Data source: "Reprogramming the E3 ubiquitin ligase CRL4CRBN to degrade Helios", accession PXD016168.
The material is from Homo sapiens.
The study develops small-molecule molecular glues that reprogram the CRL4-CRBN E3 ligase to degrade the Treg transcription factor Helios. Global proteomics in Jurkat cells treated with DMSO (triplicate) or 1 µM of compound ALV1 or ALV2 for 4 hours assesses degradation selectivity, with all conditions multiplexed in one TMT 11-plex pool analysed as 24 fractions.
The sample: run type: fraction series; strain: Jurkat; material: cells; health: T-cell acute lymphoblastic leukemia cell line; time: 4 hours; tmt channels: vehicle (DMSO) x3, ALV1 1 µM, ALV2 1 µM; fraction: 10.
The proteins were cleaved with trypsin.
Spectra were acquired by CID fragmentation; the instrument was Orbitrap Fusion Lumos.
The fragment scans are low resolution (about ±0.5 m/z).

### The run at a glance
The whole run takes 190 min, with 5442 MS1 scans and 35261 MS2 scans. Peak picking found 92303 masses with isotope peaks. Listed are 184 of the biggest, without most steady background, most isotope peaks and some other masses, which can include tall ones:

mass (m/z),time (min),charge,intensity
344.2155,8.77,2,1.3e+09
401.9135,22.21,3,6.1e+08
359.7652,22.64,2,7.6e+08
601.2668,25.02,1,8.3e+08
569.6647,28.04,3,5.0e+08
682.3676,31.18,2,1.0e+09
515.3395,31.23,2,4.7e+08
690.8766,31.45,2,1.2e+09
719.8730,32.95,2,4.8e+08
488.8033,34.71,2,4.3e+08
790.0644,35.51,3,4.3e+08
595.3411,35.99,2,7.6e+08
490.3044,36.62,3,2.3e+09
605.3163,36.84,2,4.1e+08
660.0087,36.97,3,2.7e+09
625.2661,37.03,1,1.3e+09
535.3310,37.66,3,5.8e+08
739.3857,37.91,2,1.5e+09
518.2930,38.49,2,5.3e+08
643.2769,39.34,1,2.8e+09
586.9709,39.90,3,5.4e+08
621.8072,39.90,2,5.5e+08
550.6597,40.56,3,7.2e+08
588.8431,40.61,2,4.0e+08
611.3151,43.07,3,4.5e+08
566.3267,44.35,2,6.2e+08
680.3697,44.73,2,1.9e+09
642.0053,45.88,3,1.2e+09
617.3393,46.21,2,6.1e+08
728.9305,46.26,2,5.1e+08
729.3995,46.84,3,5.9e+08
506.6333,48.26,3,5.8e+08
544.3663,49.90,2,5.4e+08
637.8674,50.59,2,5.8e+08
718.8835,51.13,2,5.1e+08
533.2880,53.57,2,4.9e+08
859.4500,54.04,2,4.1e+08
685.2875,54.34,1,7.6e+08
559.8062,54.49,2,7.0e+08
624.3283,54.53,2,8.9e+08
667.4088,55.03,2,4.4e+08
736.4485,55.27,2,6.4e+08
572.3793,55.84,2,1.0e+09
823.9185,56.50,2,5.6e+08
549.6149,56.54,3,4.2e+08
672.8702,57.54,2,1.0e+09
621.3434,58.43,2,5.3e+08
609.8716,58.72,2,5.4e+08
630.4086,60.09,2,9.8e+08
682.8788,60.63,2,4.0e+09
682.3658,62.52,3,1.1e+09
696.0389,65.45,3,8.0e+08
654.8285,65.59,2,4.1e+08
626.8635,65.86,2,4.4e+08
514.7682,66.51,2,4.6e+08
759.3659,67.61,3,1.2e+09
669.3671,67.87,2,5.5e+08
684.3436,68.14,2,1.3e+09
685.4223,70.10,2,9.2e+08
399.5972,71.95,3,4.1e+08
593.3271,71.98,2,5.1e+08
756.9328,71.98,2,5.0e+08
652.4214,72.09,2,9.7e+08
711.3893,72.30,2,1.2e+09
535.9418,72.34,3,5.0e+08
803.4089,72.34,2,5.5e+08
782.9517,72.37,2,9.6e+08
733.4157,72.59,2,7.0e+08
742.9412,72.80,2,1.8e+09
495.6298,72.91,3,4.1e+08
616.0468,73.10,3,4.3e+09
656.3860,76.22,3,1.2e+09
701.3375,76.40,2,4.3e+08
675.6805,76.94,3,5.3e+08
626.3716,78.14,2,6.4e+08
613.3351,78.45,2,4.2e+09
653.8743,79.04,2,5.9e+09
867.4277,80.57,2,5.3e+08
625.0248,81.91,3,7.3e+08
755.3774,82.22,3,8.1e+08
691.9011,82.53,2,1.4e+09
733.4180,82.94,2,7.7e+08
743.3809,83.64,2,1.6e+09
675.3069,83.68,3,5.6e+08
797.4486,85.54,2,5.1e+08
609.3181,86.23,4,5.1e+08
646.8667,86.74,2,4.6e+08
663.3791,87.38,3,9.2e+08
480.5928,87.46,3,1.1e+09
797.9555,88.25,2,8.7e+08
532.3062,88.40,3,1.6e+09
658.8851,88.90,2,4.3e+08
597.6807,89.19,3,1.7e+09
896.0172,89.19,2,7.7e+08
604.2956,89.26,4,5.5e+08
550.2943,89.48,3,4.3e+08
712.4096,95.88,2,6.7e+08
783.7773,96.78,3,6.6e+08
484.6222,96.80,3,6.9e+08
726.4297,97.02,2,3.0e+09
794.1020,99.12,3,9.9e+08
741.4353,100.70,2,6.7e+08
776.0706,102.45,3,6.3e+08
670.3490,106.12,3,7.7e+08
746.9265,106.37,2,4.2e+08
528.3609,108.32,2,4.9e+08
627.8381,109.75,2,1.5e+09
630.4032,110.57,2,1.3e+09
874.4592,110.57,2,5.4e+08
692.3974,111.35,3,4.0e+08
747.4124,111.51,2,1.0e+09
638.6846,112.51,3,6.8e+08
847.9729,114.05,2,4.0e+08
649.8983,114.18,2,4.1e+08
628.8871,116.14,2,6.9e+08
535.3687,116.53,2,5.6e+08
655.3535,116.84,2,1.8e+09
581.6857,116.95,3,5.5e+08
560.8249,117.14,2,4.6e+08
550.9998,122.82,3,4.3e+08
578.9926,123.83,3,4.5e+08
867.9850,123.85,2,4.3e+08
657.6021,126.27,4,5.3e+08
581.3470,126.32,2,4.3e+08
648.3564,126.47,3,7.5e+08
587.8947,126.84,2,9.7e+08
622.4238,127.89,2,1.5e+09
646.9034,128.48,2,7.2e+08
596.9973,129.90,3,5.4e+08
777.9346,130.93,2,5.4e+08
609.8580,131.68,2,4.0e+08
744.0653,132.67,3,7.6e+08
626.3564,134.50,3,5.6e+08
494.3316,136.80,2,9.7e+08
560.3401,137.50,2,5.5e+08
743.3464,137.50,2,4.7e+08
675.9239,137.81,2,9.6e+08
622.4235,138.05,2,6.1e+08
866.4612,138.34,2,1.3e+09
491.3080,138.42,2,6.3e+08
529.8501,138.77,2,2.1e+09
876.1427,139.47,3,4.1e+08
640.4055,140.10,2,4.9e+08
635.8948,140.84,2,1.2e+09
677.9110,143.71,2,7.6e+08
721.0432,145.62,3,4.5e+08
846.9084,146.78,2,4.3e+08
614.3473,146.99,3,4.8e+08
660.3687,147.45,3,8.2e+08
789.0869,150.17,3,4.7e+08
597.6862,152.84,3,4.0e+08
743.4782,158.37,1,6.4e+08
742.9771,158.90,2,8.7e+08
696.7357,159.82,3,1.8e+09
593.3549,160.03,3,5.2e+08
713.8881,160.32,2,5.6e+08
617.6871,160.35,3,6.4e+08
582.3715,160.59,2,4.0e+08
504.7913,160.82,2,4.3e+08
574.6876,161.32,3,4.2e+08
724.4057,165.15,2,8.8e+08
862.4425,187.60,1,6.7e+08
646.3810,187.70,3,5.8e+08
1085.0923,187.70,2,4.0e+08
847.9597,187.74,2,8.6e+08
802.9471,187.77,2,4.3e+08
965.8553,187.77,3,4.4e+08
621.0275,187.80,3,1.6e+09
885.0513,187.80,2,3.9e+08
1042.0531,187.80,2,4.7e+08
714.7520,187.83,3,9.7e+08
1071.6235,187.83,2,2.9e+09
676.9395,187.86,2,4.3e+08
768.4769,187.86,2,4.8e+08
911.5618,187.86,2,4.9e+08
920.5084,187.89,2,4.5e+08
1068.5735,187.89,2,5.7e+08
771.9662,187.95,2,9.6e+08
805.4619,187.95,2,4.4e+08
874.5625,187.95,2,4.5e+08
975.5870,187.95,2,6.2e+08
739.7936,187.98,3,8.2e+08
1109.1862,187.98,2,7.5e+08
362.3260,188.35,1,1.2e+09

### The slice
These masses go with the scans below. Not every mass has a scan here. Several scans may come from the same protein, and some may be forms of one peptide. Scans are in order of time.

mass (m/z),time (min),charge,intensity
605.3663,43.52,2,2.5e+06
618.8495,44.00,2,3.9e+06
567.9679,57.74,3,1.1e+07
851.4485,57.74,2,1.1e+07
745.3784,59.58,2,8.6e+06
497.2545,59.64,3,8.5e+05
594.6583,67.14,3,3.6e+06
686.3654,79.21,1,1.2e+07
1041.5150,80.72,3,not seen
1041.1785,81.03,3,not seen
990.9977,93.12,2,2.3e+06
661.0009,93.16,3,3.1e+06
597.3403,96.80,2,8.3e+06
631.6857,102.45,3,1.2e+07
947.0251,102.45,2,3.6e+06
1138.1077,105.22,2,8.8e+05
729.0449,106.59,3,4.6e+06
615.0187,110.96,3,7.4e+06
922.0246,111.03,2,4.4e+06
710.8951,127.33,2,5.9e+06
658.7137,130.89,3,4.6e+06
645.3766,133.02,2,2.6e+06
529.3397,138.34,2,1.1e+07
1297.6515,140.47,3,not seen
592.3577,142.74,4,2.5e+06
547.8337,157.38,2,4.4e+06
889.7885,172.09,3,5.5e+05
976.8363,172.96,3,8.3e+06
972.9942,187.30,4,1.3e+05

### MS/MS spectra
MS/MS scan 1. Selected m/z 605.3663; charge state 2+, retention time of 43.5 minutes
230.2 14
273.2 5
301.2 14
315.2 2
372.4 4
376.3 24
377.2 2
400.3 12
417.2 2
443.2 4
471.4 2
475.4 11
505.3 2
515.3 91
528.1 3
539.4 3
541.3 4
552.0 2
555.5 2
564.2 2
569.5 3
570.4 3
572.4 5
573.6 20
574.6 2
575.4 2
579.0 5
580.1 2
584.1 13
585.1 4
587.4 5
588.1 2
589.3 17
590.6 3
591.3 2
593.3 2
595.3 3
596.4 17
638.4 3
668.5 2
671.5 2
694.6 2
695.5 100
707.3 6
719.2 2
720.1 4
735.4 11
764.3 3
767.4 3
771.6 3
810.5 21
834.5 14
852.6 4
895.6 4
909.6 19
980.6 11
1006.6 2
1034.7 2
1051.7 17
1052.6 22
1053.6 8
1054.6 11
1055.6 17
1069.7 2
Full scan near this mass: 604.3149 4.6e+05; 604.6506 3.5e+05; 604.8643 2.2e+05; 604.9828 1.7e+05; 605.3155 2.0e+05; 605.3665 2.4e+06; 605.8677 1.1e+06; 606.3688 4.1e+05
Interpretation: [TMT6plex]-AVDGYVK[TMT6plex]
Confidence in the match: 99%
Protein: Signal transducer and activator of transcription 5A (STAT5A, P42229) (or a close relative)
Fragment annotation: a(1) at 273.2, b(1) at 301.2, a(2) at 372.4, y(1) at 376.3, y(1)+i at 377.2, b(2) at 400.3, y(2) at 475.4, b(3) at 515.3, b(4) at 572.4, prec-H2O^2 at 596.4, y(3) at 638.4, y(4) at 695.5, b(5) at 735.4, y(5) at 810.5, b(6) at 834.5, y(6) at 909.6

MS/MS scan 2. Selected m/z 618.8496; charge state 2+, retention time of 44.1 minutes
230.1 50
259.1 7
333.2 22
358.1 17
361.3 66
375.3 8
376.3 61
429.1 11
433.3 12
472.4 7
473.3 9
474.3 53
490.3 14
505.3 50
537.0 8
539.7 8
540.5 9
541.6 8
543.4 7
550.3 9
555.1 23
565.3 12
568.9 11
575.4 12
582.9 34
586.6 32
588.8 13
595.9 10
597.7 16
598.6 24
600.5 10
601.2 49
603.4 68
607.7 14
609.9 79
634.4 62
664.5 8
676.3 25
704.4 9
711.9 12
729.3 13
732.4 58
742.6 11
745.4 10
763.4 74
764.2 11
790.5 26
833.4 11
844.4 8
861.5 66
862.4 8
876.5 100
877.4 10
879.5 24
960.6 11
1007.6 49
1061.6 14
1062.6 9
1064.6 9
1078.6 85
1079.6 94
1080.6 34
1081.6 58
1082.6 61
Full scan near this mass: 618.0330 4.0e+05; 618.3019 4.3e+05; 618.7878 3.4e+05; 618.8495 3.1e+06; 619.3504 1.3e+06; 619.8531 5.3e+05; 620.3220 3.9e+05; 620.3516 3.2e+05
Interpretation: no reliable match

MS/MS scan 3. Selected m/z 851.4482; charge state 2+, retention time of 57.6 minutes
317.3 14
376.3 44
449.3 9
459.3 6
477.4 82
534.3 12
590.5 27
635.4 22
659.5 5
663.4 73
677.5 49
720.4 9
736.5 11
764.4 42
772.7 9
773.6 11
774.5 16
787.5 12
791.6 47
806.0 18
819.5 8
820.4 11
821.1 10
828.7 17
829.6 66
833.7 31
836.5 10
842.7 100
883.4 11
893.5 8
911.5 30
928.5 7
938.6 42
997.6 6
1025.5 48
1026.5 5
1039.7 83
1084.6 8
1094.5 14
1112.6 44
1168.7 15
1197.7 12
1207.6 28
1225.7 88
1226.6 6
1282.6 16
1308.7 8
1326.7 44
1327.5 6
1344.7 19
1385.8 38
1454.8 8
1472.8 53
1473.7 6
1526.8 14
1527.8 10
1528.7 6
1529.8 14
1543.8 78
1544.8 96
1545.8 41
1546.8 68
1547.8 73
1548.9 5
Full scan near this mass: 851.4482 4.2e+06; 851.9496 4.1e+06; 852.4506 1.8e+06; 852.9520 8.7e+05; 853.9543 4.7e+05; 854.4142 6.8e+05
Interpretation: [TMT6plex]-SC[Carbamidomethyl]GETFNSITK[TMT6plex]
Confidence in the match: 99%
Protein: FYVE, RhoGEF and PH domain-containing protein 3 (FGD3, Q5JSP0)
Fragment annotation: b(1) at 317.3, y(1) at 376.3, a(2) at 449.3, b(2)-H2O at 459.3, y(2) at 477.4, b(3) at 534.3, y(3) at 590.5, a(4) at 635.4, y(4)-H2O at 659.5, b(4) at 663.4, y(4) at 677.5, b(5) at 764.4, y(5)-NH3 at 774.5, y(5) at 791.6, prec-H2O^2 at 842.7, b(6)-H2O at 893.5, b(6) at 911.5, y(6) at 938.6, a(7) at 997.6, b(7) at 1025.5, b(7)+i at 1026.5, y(7) at 1039.7, a(8) at 1084.6, b(8)-H2O at 1094.5, b(8) at 1112.6, y(8) at 1168.7, a(9) at 1197.7, b(9)-H2O at 1207.6, y(9) at 1225.7, y(9)+i at 1226.6, b(10)-H2O at 1308.7, b(10) at 1326.7, b(10)+i at 1327.5, y(10) at 1385.8

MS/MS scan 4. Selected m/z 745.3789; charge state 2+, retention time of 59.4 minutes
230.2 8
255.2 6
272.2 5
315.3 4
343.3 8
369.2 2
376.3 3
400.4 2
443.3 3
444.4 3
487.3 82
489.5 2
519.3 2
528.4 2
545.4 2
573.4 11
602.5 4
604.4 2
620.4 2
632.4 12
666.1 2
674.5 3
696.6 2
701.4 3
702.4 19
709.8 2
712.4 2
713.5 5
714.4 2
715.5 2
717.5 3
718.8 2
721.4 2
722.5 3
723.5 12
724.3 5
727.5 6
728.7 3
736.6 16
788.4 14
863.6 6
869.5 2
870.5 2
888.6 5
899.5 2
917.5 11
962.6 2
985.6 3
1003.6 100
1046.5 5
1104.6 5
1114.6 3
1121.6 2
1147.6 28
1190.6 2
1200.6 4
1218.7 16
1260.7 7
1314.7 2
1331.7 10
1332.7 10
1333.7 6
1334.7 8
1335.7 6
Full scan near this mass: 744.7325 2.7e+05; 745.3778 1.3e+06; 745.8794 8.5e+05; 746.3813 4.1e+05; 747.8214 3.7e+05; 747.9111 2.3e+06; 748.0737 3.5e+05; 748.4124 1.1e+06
Interpretation: [TMT6plex]-ITEEWDTNPR
Confidence in the match: 99%
Protein: FYVE, RhoGEF and PH domain-containing protein 3 (FGD3, Q5JSP0)
Fragment annotation: y(2)-NH3 at 255.2, y(2) at 272.2, a(1) at 315.3, b(1) at 343.3, b(2) at 444.4, y(4) at 487.3, a(3) at 545.4, b(3) at 573.4, y(5) at 602.5, a(4) at 674.5, b(4) at 702.4, prec-H2O^2 at 736.6, y(6) at 788.4, b(5)-H2O at 870.5, b(5) at 888.6, y(7)-H2O at 899.5, y(7) at 917.5, b(6)-H2O at 985.6, b(6) at 1003.6, y(8) at 1046.5, b(7) at 1104.6, y(9) at 1147.6, a(8) at 1190.6, b(8)-H2O at 1200.6, b(8) at 1218.7

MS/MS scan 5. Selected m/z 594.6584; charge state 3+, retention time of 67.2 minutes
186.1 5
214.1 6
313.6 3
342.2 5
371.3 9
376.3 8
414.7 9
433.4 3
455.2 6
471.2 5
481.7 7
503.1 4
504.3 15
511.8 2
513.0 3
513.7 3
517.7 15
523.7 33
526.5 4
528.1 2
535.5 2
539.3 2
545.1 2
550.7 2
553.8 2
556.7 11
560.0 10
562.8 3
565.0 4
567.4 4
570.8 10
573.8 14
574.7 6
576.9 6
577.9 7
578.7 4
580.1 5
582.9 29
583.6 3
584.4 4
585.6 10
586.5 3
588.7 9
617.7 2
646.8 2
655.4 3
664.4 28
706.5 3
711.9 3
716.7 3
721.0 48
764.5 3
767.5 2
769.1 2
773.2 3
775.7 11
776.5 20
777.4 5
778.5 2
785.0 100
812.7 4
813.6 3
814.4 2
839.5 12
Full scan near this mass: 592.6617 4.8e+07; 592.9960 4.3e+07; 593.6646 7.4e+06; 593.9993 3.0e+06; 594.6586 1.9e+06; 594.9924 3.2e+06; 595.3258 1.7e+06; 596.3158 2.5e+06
Interpretation: NVQLEEQISDLHK[TMT6plex]
Confidence in the match: 99%
Protein: TNF receptor-associated factor 5 (TRAF5, O00463)
Fragment annotation: a(2) at 186.1, b(2) at 214.1, b(3) at 342.2, y(4)^2 at 371.3, y(1) at 376.3, y(5)^2 at 414.7, b(4) at 455.2, y(11)^3 at 523.7, y(7)^2 at 535.5, y(12)^3 at 556.7, b(5) at 584.4, prec-H2O^3 at 588.7, y(9)^2 at 664.4, y(10)^2 at 721.0, y(11)^2 at 785.0

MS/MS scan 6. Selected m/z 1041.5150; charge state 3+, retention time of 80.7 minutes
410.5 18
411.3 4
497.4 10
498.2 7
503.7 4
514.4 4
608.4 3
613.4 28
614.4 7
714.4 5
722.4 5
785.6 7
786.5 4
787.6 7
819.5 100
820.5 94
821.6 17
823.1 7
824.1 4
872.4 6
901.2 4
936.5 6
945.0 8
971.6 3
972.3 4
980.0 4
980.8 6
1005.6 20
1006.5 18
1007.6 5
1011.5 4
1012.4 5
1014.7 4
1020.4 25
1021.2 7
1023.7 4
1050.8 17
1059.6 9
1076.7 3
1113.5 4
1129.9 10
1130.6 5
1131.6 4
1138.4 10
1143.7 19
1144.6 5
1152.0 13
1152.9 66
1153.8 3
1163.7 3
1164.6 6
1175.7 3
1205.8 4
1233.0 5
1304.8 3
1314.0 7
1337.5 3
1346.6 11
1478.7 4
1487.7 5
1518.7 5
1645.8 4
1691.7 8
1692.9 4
Interpretation: [TMT6plex]-GGGLVTASGGGSTNNNAGGEASAWPPQPQPR as its M+1 isotope
Confidence in the match: 85%
Protein: Zinc finger and BTB domain-containing protein 10 (ZBTB10, Q96DT7)
Fragment annotation: y(7)^2 at 410.5, y(4) at 497.4, b(4) at 514.4, y(5)-NH3 at 608.4, b(5) at 613.4, b(5)+i at 614.4, b(6) at 714.4, b(7) at 785.6, b(7)+i at 786.5, b(16)^2 at 787.6, y(7) at 819.5, y(8) at 1005.6, b(22)-H2O^2 at 1014.7, b(22)^2 at 1023.7, y(9) at 1076.7, b(12) at 1130.6, b(12)+i at 1131.6, b(24)^2 at 1152.0, y(10) at 1163.7

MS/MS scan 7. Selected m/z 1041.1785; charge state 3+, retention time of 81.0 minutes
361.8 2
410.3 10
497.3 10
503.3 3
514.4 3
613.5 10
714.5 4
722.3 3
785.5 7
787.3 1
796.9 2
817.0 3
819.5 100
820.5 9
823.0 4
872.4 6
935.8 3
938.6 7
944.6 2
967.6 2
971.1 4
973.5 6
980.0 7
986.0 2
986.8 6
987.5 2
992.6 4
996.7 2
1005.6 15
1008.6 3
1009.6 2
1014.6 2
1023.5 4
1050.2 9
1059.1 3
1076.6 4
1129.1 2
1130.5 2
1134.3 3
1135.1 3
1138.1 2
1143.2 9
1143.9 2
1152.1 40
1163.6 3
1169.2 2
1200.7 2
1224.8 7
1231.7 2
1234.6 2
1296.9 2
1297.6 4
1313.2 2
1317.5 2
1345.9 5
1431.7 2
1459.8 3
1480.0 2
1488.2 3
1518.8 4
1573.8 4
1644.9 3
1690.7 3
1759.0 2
Interpretation: [TMT6plex]-GGGLVTASGGGSTNNNAGGEASAWPPQPQPR
Confidence in the match: 99%
Protein: Zinc finger and BTB domain-containing protein 10 (ZBTB10, Q96DT7)
Fragment annotation: y(7)^2 at 410.3, y(4) at 497.3, y(8)^2 at 503.3, b(4) at 514.4, b(5) at 613.5, b(6) at 714.5, y(6) at 722.3, b(7) at 785.5, y(7) at 819.5, y(7)+i at 820.5, b(8) at 872.4, b(20)^2 at 944.6, b(21)-H2O^2 at 971.1, b(21)^2 at 980.0, y(8) at 1005.6, b(22)^2 at 1023.5, b(23)-H2O^2 at 1050.2, b(23)^2 at 1059.1, y(9) at 1076.6, b(24)-H2O^2 at 1143.2, b(24)^2 at 1152.1, y(10) at 1163.6, b(13) at 1231.7, y(11) at 1234.6, b(16) at 1573.8, b(17) at 1644.9

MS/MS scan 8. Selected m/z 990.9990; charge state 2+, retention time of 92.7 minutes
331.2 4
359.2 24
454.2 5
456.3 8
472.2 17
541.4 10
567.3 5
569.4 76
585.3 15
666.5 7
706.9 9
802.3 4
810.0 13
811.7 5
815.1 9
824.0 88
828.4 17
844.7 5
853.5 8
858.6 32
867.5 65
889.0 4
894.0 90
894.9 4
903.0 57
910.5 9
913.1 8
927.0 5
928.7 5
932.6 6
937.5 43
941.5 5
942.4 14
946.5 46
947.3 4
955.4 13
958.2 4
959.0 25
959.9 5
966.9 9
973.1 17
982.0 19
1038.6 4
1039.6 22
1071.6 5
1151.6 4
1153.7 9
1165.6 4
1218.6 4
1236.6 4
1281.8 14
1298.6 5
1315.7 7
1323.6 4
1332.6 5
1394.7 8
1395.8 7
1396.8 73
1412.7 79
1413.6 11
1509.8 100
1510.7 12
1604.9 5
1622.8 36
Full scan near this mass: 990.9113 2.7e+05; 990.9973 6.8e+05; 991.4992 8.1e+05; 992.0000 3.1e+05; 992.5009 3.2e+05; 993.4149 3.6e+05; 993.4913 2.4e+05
Interpretation: [TMT6plex]-EPLPPFENQDIHSASA
Confidence in the match: 99%
Protein: Phosphatidate phosphatase LPIN1 (LPIN1, Q14693)
Fragment annotation: a(1) at 331.2, b(1) at 359.2, y(5)-H2O at 454.2, b(2) at 456.3, y(5) at 472.2, a(3) at 541.4, y(6)-H2O at 567.3, b(3) at 569.4, y(6) at 585.3, b(4) at 666.5, y(13)^2 at 706.9, b(12)-H2O^2 at 815.1, b(12)^2 at 824.0, y(8) at 828.4, b(13)^2 at 867.5, b(14)^2 at 903.0, b(6) at 910.5, y(9) at 942.4, b(15)^2 at 946.5, prec-H2O^2 at 982.0, b(7) at 1039.6, y(10) at 1071.6, b(8) at 1153.7, y(11) at 1218.6, b(9) at 1281.8, y(12)-NH3 at 1298.6, y(12) at 1315.7, y(13)-H2O at 1394.7, y(13)-H2O+i at 1395.8, b(10) at 1396.8, y(13) at 1412.7, y(13)+i at 1413.6, b(11) at 1509.8, b(11)+i at 1510.7, y(15)-H2O at 1604.9, y(15) at 1622.8

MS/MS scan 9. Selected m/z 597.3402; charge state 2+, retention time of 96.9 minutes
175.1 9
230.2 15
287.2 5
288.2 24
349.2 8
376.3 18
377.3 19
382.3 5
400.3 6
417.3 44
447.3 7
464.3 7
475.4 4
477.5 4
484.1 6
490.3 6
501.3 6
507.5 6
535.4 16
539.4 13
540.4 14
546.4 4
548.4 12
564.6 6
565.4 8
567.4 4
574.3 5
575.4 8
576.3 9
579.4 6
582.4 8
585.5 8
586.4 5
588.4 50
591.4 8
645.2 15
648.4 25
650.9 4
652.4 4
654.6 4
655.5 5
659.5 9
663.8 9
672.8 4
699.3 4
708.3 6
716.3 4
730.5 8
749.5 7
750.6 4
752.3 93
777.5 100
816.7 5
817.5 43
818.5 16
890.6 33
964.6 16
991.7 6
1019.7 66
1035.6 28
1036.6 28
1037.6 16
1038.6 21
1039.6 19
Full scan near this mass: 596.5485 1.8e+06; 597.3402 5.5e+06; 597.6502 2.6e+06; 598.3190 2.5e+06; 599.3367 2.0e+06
Interpretation: [TMT6plex]-FSALELER
Confidence in the match: 99%
Protein: Chondroitin sulfate glucuronyltransferase (CHPF2, Q9P2E5)
Fragment annotation: y(1) at 175.1, y(2)-NH3 at 287.2, a(1) at 349.2, b(1) at 377.3, y(3) at 417.3, b(2) at 464.3, a(3) at 507.5, b(3) at 535.4, y(4) at 546.4, prec-H2O^2 at 588.4, b(4) at 648.4, y(5) at 659.5, y(6) at 730.5, a(5) at 749.5, b(5) at 777.5, y(7) at 817.5, y(7)+i at 818.5, b(6) at 890.6, a(7) at 991.7, b(7) at 1019.7

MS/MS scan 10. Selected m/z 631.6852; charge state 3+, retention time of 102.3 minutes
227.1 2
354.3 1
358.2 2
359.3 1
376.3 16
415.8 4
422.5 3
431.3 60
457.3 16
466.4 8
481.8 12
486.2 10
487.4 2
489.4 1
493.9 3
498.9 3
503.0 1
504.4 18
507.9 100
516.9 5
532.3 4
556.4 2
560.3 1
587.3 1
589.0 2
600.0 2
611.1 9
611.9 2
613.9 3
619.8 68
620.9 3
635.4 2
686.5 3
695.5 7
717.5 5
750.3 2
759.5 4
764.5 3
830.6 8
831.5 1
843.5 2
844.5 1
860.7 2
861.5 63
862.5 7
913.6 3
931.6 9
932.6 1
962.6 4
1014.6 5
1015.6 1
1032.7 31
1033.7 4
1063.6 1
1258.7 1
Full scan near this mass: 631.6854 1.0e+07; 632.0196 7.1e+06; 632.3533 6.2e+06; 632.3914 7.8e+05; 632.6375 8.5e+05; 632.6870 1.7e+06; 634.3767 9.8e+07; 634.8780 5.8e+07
Interpretation: [TMT6plex]-ELSSALTTPEMQK[TMT6plex]
Confidence in the match: 99%
Protein: Homologous-pairing protein 2 homolog (PSMC3IP, Q9P2W1)
Fragment annotation: y(1) at 376.3, b(6)^2 at 415.8, y(5)^2 at 431.3, b(7)-H2O^2 at 457.3, b(7)^2 at 466.4, y(6)^2 at 481.8, y(2) at 504.4, b(8)-H2O^2 at 507.9, b(8)^2 at 516.9, y(7)^2 at 532.3, b(11)-H2O^2 at 686.5, b(11)^2 at 695.5, b(5) at 717.5, y(4) at 764.5, b(6) at 830.6, b(6)+i at 831.5, y(5) at 861.5, y(5)+i at 862.5, b(7)-H2O at 913.6, b(7) at 931.6, b(7)+i at 932.6, y(6) at 962.6, b(8)-H2O at 1014.6, b(8)-H2O+i at 1015.6, b(8) at 1032.7, b(8)+i at 1033.7, y(7) at 1063.6, b(10) at 1258.7

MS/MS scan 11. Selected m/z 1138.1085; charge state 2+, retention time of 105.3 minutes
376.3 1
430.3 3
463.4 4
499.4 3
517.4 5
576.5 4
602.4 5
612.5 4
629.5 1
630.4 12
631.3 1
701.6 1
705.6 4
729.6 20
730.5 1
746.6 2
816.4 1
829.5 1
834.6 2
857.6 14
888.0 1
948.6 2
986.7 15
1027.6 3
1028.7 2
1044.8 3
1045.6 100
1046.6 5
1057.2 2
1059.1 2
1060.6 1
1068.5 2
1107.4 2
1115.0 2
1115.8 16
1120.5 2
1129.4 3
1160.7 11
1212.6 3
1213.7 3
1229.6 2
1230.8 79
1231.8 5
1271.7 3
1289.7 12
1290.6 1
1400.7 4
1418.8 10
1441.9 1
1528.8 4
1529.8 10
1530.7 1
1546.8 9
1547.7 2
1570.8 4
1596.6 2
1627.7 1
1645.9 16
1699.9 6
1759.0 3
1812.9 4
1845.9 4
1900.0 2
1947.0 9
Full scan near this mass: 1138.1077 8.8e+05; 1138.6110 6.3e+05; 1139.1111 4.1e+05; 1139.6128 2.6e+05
Interpretation: [TMT6plex]-VTSIVQEEDPNEELSK[TMT6plex]
Confidence in the match: 99%
Protein: Centrosomal protein of 152 kDa (CEP152, O94986)
Fragment annotation: b(2) at 430.3, y(2) at 463.4, b(3)-H2O at 499.4, b(3) at 517.4, y(3) at 576.5, a(4) at 602.4, b(4)-H2O at 612.5, b(4) at 630.4, b(4)+i at 631.3, y(4) at 705.6, b(5) at 729.6, b(5)+i at 730.5, y(5) at 834.6, b(6) at 857.6, y(6) at 948.6, b(7) at 986.7, y(7)-H2O at 1027.6, y(7) at 1045.6, y(7)+i at 1046.6, b(8) at 1115.8, y(8) at 1160.7, b(9)-H2O at 1212.6, b(9)-NH3 at 1213.7, b(9) at 1230.8, b(9)+i at 1231.8, y(9)-H2O at 1271.7, y(9) at 1289.7, y(9)+i at 1290.6, y(10)-H2O at 1400.7, y(10) at 1418.8, b(11) at 1441.9, y(11)-H2O at 1528.8, y(11)-NH3 at 1529.8, y(11)-NH3+i at 1530.7, y(11) at 1546.8, y(11)+i at 1547.7, b(12) at 1570.8, y(12) at 1645.9, b(13) at 1699.9, y(13) at 1759.0, b(14) at 1812.9, y(14) at 1845.9, y(15) at 1947.0

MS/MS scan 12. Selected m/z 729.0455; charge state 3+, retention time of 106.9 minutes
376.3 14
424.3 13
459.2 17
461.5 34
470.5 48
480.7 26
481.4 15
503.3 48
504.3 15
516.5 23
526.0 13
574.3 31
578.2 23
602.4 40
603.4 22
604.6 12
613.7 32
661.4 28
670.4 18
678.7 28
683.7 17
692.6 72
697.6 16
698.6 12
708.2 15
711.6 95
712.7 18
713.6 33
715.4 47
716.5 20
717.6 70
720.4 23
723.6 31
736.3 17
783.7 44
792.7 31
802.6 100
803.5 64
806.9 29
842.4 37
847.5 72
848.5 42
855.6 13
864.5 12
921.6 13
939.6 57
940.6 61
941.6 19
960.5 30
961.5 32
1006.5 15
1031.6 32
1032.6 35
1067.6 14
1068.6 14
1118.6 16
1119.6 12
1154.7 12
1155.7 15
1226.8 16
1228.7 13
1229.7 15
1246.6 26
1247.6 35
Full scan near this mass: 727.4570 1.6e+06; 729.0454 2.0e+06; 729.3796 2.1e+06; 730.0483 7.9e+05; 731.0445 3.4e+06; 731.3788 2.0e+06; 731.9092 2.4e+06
Interpretation: [TMT6plex]-NDDSWLASQHSLVSQLR
Confidence in the match: 99%
Protein: Transformation/transcription domain-associated protein (TRRAP, Q9Y4A5)
Fragment annotation: b(2) at 459.2, y(8)^2 at 470.5, y(4) at 503.3, y(4)+i at 504.3, b(7)^2 at 516.5, b(3) at 574.3, y(10)^2 at 578.2, y(5) at 602.4, y(11)^2 at 613.7, b(4) at 661.4, b(10)^2 at 692.6, y(6) at 715.4, y(6)+i at 716.5, b(12)^2 at 792.7, y(7) at 802.6, y(7)+i at 803.5, y(14)^2 at 806.9, b(13)^2 at 842.4, b(5) at 847.5, b(5)+i at 848.5, y(16)^2 at 921.6, y(8) at 939.6, b(15)-H2O^2 at 940.6, b(6) at 960.5, b(7) at 1031.6, y(9) at 1067.6, b(8) at 1118.6, b(8)+i at 1119.6, y(10) at 1154.7, b(9)-H2O at 1228.7, b(9) at 1246.6

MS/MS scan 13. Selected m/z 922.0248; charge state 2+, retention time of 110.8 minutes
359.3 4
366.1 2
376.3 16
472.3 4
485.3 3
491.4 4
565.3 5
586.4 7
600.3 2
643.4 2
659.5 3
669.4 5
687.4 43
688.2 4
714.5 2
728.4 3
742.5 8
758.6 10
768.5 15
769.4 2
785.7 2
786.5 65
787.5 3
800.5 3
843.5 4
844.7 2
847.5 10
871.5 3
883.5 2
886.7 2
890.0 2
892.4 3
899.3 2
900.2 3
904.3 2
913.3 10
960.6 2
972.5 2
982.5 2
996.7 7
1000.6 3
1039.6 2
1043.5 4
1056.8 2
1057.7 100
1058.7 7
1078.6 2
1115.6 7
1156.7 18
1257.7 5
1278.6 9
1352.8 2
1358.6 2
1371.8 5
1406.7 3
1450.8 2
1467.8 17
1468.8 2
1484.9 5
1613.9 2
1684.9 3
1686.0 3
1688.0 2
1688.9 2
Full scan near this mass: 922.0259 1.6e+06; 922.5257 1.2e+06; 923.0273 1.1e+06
Interpretation: [TMT6plex]-ELNTVPIC[Carbamidomethyl]PVDK[TMT6plex]
Confidence in the match: 99%
Protein: TNF receptor-associated factor 5 (TRAF5, O00463)
Fragment annotation: y(1) at 376.3, b(2) at 472.3, y(2) at 491.4, b(3) at 586.4, a(4) at 659.5, y(4) or b(4) at 687.4, a(5) at 758.6, b(5)-H2O at 768.5, b(5) at 786.5, b(5)+i at 787.5, y(5) at 847.5, b(6) at 883.5, prec-H2O^2 at 913.3, y(6) at 960.6, b(7) at 996.7, y(7)-H2O at 1039.6, y(7) at 1057.7, y(7)+i at 1058.7, y(8) or b(8) at 1156.7, y(9) at 1257.7, b(10) at 1352.8, y(10) at 1371.8, b(11)-NH3 at 1450.8, b(11) at 1467.8, b(11)+i at 1468.8, y(11) at 1484.9

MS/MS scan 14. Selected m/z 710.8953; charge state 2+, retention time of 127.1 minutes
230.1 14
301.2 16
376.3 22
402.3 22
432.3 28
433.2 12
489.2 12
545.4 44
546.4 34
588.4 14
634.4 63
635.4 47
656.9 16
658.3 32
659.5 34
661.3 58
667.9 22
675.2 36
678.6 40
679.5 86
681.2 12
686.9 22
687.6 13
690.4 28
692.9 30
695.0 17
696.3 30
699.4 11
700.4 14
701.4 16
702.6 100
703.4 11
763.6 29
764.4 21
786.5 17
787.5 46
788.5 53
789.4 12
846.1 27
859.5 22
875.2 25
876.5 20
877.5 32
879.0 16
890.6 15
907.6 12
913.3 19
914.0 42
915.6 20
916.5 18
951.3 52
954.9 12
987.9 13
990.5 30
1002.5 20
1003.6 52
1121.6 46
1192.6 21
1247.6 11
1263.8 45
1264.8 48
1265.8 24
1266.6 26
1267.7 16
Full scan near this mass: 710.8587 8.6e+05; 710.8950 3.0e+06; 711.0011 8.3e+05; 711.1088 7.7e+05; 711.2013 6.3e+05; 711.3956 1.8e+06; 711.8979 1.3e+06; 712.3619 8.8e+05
Interpretation: [TMT6plex]-AMLIEAGSPFR
Confidence in the match: 99%
Protein: Transformation/transcription domain-associated protein (TRRAP, Q9Y4A5)
Fragment annotation: b(1) at 301.2, y(3)-NH3 at 402.3, b(2) at 432.3, y(4)-NH3 at 489.2, b(3) at 545.4, y(6) at 634.4, b(4) at 658.3, y(7) at 763.6, b(5) at 787.5, y(8)-NH3 at 859.5, y(8) at 876.5, b(7) at 915.6, b(8) at 1002.5

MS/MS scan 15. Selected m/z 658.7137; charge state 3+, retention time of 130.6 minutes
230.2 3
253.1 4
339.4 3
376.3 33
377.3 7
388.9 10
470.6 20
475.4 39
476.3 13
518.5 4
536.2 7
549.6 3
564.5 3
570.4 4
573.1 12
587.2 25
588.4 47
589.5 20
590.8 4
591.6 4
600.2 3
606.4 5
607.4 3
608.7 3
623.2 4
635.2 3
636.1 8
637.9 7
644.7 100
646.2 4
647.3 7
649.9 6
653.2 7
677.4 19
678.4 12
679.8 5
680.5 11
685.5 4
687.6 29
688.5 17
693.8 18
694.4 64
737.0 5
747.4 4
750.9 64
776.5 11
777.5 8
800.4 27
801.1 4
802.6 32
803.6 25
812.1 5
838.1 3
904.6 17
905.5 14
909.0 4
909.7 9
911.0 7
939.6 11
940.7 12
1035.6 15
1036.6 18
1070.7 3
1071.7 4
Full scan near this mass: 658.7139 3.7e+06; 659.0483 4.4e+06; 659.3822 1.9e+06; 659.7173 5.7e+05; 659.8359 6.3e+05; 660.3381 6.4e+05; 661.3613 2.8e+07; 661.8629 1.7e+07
Interpretation: [TMT6plex]-AFSAAVQMHDVLVK[TMT6plex]
Confidence in the match: 99%
Protein: Transformation/transcription domain-associated protein (TRRAP, Q9Y4A5)
Fragment annotation: y(1) at 376.3, y(1)+i at 377.3, b(6)^2 at 388.9, y(6)^2 at 470.6, y(2) at 475.4, y(2)+i at 476.3, y(3)-H2O at 570.4, b(9)^2 at 587.2, y(3) at 588.4, y(3)+i at 589.5, b(4) at 606.4, b(10)^2 at 644.7, b(5) at 677.4, y(4) at 687.6, b(11)^2 at 693.8, b(12)^2 at 750.9, b(6) at 776.5, b(13)^2 at 800.4, y(5) at 802.6, b(7) at 904.6, y(6) at 939.6, b(8) at 1035.6, y(7) at 1070.7

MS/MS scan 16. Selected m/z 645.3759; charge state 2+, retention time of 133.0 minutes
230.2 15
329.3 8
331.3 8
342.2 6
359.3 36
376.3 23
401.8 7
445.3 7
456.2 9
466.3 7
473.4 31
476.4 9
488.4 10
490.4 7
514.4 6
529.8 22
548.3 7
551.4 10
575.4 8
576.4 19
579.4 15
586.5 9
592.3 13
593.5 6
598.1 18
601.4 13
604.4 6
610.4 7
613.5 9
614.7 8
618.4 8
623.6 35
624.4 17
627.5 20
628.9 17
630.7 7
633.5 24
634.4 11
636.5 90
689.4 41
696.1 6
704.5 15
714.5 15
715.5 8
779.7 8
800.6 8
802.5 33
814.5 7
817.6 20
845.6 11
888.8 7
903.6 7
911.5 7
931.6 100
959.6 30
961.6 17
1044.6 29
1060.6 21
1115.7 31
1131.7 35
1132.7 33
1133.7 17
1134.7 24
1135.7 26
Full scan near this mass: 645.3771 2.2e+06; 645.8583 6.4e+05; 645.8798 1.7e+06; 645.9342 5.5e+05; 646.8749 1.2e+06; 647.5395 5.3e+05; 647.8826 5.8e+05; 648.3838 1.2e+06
Interpretation: [TMT6plex]-TNMLLELAR
Confidence in the match: 99%
Protein: E3 ubiquitin-protein ligase RNF181 (RNF181, Q9P0P0)
Fragment annotation: b(1) at 331.3, y(3)-NH3 at 342.2, y(3) at 359.3, b(2) at 445.3, y(4) at 488.4, a(3) at 548.3, b(3) at 576.4, y(5) at 601.4, prec-H2O^2 at 636.5, b(4) at 689.4, y(6) at 714.5, y(6)+i at 715.5, b(5) at 802.5, y(7) at 845.6, a(6) at 903.6, b(6) at 931.6, y(8) at 959.6, b(7) at 1044.6, b(8) at 1115.7

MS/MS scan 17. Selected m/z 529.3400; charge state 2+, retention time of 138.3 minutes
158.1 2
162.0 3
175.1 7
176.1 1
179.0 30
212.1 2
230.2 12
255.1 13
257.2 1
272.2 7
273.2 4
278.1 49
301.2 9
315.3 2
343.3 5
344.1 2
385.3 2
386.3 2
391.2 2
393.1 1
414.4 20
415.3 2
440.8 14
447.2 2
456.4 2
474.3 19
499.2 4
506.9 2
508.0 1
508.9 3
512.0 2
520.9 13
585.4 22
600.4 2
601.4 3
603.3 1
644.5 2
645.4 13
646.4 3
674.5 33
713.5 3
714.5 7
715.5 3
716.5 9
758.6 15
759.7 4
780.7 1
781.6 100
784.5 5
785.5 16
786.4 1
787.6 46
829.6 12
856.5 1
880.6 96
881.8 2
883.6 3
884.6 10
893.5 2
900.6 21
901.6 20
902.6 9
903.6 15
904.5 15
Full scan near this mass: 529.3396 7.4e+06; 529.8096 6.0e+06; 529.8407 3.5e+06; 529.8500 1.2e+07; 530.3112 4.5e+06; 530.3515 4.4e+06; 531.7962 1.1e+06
Interpretation: [TMT6plex]-LAWLAVR
Confidence in the match: 90%
Protein: Chondroitin sulfate glucuronyltransferase (CHPF2, Q9P2E5)
Fragment annotation: y(1)-NH3 at 158.1, y(1) at 175.1, b(1) at 343.3, b(2) at 414.4, b(2)+i at 415.3, b(4) at 713.5, b(5) at 784.5, b(6) at 883.6

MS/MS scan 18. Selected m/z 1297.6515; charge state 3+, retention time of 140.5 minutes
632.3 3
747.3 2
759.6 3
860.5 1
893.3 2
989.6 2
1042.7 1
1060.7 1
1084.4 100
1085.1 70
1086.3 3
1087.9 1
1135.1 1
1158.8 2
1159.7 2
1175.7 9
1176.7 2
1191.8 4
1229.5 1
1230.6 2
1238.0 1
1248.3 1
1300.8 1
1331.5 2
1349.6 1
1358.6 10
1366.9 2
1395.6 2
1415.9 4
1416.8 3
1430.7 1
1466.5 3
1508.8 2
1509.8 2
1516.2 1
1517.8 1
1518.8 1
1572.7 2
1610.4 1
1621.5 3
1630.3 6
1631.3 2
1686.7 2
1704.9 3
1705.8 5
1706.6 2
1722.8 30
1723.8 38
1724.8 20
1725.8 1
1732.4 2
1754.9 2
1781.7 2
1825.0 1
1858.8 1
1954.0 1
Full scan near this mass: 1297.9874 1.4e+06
Interpretation: [TMT6plex]-VVTTSANSAN[Deamidated]GYILTSQGAAGGSHDAAGAAVLDLGSEAR as its M+1 isotope
Confidence in the match: 90%
Protein: Forkhead box protein K1 (FOXK1, P85037)
Fragment annotation: y(6) at 632.3, y(24)^2 at 1084.4, y(12) at 1158.8, y(12)+i at 1159.7, b(10) at 1175.7, b(10)+i at 1176.7, y(26)^2 at 1191.8, b(26)^2 at 1331.5, y(29)^2 at 1358.6, b(27)^2 at 1366.9, b(30)^2 at 1466.5, b(15)-H2O at 1704.9, b(15) at 1722.8, y(38)^2 at 1781.7

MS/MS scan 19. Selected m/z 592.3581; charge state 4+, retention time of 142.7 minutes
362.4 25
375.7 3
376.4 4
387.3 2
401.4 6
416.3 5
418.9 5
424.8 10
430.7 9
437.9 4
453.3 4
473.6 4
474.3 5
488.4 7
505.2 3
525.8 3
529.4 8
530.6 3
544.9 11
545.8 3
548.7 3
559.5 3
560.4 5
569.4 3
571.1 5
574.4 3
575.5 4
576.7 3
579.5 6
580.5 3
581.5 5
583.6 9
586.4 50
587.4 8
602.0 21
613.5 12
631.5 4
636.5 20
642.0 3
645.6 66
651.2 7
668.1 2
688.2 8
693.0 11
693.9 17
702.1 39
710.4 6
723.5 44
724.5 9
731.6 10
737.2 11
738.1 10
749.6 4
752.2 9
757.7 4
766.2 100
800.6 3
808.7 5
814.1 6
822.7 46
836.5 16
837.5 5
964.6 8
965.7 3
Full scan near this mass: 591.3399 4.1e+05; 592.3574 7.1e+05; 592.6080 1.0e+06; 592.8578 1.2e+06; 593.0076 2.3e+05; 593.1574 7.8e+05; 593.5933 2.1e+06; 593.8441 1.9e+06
Interpretation: [TMT6plex]-K[TMT6plex]WTTLNSLQLHGLQLR
Confidence in the match: 99%
Protein: RNA cytosine C(5)-methyltransferase NSUN2 (NSUN2, Q08J23)
Fragment annotation: y(6)^2 at 362.4, y(3) at 416.3, y(4) at 529.4, y(4)+i at 530.6, b(5)^2 at 544.9, a(1) at 559.5, y(5)-NH3 at 569.4, y(5) at 586.4, b(6)^2 at 602.0, b(12)^3 at 613.5, b(7)^2 at 645.6, b(8)-H2O^2 at 693.0, b(8)^2 at 702.1, y(6) at 723.5, y(6)+i at 724.5, b(15)^3 at 731.6, b(9)^2 at 766.2, b(10)^2 at 822.7, y(7) at 836.5, y(7)+i at 837.5, y(8) at 964.6, y(8)+i at 965.7

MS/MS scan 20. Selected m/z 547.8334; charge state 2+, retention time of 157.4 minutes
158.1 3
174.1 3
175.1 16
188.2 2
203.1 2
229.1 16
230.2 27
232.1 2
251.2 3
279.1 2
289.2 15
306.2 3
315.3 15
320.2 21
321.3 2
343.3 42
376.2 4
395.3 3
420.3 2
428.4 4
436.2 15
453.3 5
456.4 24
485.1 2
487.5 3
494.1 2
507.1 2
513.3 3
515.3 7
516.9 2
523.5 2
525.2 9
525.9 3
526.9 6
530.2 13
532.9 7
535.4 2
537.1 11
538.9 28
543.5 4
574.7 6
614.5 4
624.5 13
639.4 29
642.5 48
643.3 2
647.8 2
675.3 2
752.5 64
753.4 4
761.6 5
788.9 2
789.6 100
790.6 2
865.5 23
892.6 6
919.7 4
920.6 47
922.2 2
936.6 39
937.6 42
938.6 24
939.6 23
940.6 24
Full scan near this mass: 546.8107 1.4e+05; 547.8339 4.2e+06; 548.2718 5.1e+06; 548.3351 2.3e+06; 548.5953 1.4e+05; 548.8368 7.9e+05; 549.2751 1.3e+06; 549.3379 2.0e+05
Interpretation: [TMT6plex]-LISVFMR
Confidence in the match: 99%
Protein: Transformation/transcription domain-associated protein (TRRAP, Q9Y4A5)
Fragment annotation: y(1)-NH3 at 158.1, y(1) at 175.1, y(2)-NH3 at 289.2, y(2) at 306.2, a(1) at 315.3, y(5)^2 at 320.2, b(1) at 343.3, a(2) at 428.4, y(3)-NH3 at 436.2, y(3) at 453.3, b(2) at 456.4, prec-H2O^2 at 538.9, b(3) at 543.5, a(4) at 614.5, b(4)-H2O at 624.5, y(5) at 639.4, b(4) at 642.5, y(6) at 752.5, y(6)+i at 753.4, a(5) at 761.6, b(5) at 789.6, b(5)+i at 790.6, a(6) at 892.6, b(6) at 920.6

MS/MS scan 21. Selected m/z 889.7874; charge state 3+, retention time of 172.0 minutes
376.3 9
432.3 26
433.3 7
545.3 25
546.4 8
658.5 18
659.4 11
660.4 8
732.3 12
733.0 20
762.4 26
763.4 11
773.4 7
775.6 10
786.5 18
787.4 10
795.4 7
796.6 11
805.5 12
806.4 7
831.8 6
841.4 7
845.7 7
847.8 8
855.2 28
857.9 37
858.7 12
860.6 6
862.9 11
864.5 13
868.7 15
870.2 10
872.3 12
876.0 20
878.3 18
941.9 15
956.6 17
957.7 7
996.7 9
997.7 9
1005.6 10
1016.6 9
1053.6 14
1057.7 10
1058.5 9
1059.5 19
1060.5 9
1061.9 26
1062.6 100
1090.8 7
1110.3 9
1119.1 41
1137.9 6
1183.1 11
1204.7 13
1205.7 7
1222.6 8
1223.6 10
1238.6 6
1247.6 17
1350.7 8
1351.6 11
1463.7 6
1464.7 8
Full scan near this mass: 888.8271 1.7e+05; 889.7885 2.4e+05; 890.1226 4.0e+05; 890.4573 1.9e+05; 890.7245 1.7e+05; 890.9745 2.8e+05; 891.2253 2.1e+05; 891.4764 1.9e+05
Interpretation: [TMT6plex]-NTSTEPAEYQLM[Oxidation]TGLQILQER
Confidence in the match: 99%
Protein: Translation initiation factor IF-3, mitochondrial (MTIF3, Q9H2K0)
Fragment annotation: y(3) at 432.3, y(3)+i at 433.3, y(4) at 545.3, y(4)+i at 546.4, y(5) at 658.5, b(11)^2 at 732.3, b(5) at 762.4, b(5)+i at 763.4, y(6) at 786.5, y(6)+i at 787.4, b(6)-H2O at 841.4, y(14)-H2O^2 at 860.6, b(14)-H2O^2 at 876.0, y(8) at 956.6, y(8)+i at 957.7, b(16)-H2O^2 at 996.7, b(16)^2 at 1005.6, y(9) at 1057.7, b(8) at 1059.5, b(8)+i at 1060.5, b(18)^2 at 1119.1, y(10) at 1204.7, b(9) at 1222.6, b(10) at 1350.7, b(11) at 1463.7

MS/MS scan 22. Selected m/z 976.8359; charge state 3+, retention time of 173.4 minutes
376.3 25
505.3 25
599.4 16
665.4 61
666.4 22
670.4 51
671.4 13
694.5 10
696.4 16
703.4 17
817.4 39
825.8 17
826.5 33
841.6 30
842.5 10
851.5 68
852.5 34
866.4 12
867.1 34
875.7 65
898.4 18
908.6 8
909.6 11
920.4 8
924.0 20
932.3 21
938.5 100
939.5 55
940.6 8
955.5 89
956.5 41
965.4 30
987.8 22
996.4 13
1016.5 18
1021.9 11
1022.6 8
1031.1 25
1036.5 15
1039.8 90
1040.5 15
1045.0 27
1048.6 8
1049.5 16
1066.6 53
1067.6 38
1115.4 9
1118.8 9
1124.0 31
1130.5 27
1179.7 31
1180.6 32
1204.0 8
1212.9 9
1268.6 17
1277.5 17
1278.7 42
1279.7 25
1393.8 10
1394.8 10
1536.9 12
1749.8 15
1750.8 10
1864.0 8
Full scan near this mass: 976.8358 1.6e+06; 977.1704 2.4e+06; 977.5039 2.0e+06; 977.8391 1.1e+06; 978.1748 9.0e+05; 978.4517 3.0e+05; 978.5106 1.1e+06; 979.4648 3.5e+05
Interpretation: [TMT6plex]-QQLAGNGGPPEGSLDVLQSWC[Carbamidomethyl]EK[TMT6plex]
Confidence in the match: 99%
Protein: Signal transducer and activator of transcription 5A (STAT5A, P42229) (or a close relative)
Fragment annotation: y(1) at 376.3, y(2) at 505.3, b(3) at 599.4, y(3) at 665.4, y(3)+i at 666.4, b(4) at 670.4, b(4)+i at 671.4, y(12)^2 or b(15)^2 at 825.8, b(6) at 841.6, b(6)+i at 842.5, y(4) at 851.5, y(4)+i at 852.5, b(16)-H2O^2 at 866.4, b(16)^2 at 875.7, b(7) at 898.4, y(5)-H2O at 920.4, b(17)^2 at 932.3, y(5) at 938.5, y(5)+i at 939.5, b(8) at 955.5, b(8)+i at 956.5, y(15)^2 at 987.8, b(18)^2 at 996.4, b(19)^2 at 1039.8, y(17)^2 at 1045.0, y(6)-H2O at 1048.6, y(6)-NH3 at 1049.5, y(6) at 1066.6, y(6)+i at 1067.6, y(19)^2 at 1130.5, y(7) at 1179.7, b(21)^2 at 1212.9, y(8) or b(11) at 1278.7, y(9) at 1393.8, b(16) at 1749.8, b(16)+i at 1750.8

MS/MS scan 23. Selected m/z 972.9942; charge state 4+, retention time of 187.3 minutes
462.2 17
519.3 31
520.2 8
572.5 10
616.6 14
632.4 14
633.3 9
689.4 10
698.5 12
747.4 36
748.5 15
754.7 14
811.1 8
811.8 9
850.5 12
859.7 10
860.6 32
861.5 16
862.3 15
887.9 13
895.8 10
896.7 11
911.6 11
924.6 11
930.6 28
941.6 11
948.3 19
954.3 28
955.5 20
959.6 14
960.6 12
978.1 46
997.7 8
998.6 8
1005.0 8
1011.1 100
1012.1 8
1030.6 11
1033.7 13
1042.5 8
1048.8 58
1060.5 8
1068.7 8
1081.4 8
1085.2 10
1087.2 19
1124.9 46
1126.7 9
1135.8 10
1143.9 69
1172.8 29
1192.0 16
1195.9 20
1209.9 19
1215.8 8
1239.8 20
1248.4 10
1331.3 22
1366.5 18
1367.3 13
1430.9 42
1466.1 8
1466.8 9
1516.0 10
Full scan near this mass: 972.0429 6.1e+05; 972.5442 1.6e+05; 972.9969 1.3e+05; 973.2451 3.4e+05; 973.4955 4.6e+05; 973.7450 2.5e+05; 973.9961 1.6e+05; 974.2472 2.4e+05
Interpretation: [TMT6plex]-VVTTSANSANGYILTSQGAAGGSHDAAGAAVLDLGSEAR
Confidence in the match: 90%
Protein: Forkhead box protein K1 (FOXK1, P85037)
Fragment annotation: y(4) at 462.2, y(5) at 519.3, y(5)+i at 520.2, y(6) at 632.4, y(7) at 747.4, y(7)+i at 748.5, y(8) at 860.6, y(8)+i at 861.5, y(9)-H2O at 941.6, y(9) at 959.6, b(18)^2 at 997.7, y(10) at 1030.6, b(9)-H2O at 1042.5, b(9) at 1060.5, b(20)^2 at 1068.7, y(35)-H2O^3 at 1081.4, y(26)^2 at 1192.0, y(27)^2 at 1248.4, b(27)^2 at 1366.5, b(30)^2 at 1466.1

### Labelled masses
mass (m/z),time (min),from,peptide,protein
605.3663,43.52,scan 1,[TMT6plex]-AVDGYVK[TMT6plex],STAT5A (or a close relative)
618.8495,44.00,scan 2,unlabelled,-
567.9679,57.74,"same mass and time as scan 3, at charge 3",[TMT6plex]-SC[Carbamidomethyl]GETFNSITK[TMT6plex],FGD3
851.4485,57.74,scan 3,[TMT6plex]-SC[Carbamidomethyl]GETFNSITK[TMT6plex],FGD3
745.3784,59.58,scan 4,[TMT6plex]-ITEEWDTNPR,FGD3
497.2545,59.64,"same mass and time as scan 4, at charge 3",[TMT6plex]-ITEEWDTNPR,FGD3
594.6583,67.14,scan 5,NVQLEEQISDLHK[TMT6plex],TRAF5
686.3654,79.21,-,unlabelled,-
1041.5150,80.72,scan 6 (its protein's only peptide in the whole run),[TMT6plex]-GGGLVTASGGGSTNNNAGGEASAWPPQPQPR as its M+1 isotope,ZBTB10 (rests on one peptide)
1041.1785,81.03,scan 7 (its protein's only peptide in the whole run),[TMT6plex]-GGGLVTASGGGSTNNNAGGEASAWPPQPQPR,ZBTB10 (rests on one peptide)
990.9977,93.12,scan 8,[TMT6plex]-EPLPPFENQDIHSASA,LPIN1
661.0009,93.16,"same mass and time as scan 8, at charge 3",[TMT6plex]-EPLPPFENQDIHSASA,LPIN1
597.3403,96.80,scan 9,[TMT6plex]-FSALELER,CHPF2
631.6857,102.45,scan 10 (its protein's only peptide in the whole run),[TMT6plex]-ELSSALTTPEMQK[TMT6plex],PSMC3IP (rests on one peptide)
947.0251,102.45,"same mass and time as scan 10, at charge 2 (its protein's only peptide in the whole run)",[TMT6plex]-ELSSALTTPEMQK[TMT6plex],PSMC3IP (rests on one peptide)
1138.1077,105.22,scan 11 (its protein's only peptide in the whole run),[TMT6plex]-VTSIVQEEDPNEELSK[TMT6plex],CEP152 (rests on one peptide)
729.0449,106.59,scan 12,[TMT6plex]-NDDSWLASQHSLVSQLR,TRRAP
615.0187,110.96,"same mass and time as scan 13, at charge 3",[TMT6plex]-ELNTVPIC[Carbamidomethyl]PVDK[TMT6plex],TRAF5
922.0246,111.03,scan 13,[TMT6plex]-ELNTVPIC[Carbamidomethyl]PVDK[TMT6plex],TRAF5
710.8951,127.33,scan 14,[TMT6plex]-AMLIEAGSPFR,TRRAP
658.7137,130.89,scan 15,[TMT6plex]-AFSAAVQMHDVLVK[TMT6plex],TRRAP
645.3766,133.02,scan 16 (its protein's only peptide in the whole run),[TMT6plex]-TNMLLELAR,RNF181 (rests on one peptide)
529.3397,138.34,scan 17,[TMT6plex]-LAWLAVR,CHPF2
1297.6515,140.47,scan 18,[TMT6plex]-VVTTSANSAN[Deamidated]GYILTSQGAAGGSHDAAGAAVLDLGSEAR as its M+1 isotope,FOXK1
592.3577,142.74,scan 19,[TMT6plex]-K[TMT6plex]WTTLNSLQLHGLQLR,NSUN2
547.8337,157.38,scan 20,[TMT6plex]-LISVFMR,TRRAP
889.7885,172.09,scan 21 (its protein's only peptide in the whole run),[TMT6plex]-NTSTEPAEYQLM[Oxidation]TGLQILQER,MTIF3 (rests on one peptide)
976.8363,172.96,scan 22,[TMT6plex]-QQLAGNGGPPEGSLDVLQSWC[Carbamidomethyl]EK[TMT6plex],STAT5A (or a close relative)
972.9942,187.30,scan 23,[TMT6plex]-VVTTSANSANGYILTSQGAAGGSHDAAGAAVLDLGSEAR,FOXK1

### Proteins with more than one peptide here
- Scans 1 and 22: 2 peptides of Signal transducer and activator of transcription 5A (STAT5A, P42229). These scans cover residues 259-281 and 690-696 of its 794 residues. Each could also come from a close relative.
- Scans 3 and 4: 2 peptides of FYVE, RhoGEF and PH domain-containing protein 3 (FGD3, Q5JSP0). These scans cover residues 223-232 and 540-550 of its 725 residues.
- Scans 5 and 13: 2 peptides of TNF receptor-associated factor 5 (TRAF5, O00463). These scans cover residues 74-85 and 257-269 of its 557 residues.
- Scans 9 and 17: 2 peptides of Chondroitin sulfate glucuronyltransferase (CHPF2, Q9P2E5). These scans cover residues 321-328 and 561-567 of its 772 residues.
- Scans 12, 14, 15 and 20: 4 peptides of Transformation/transcription domain-associated protein (TRRAP, Q9Y4A5). These scans cover residues 1545-1555, 1652-1668, 2289-2295 and 3141-3154 of its 3859 residues.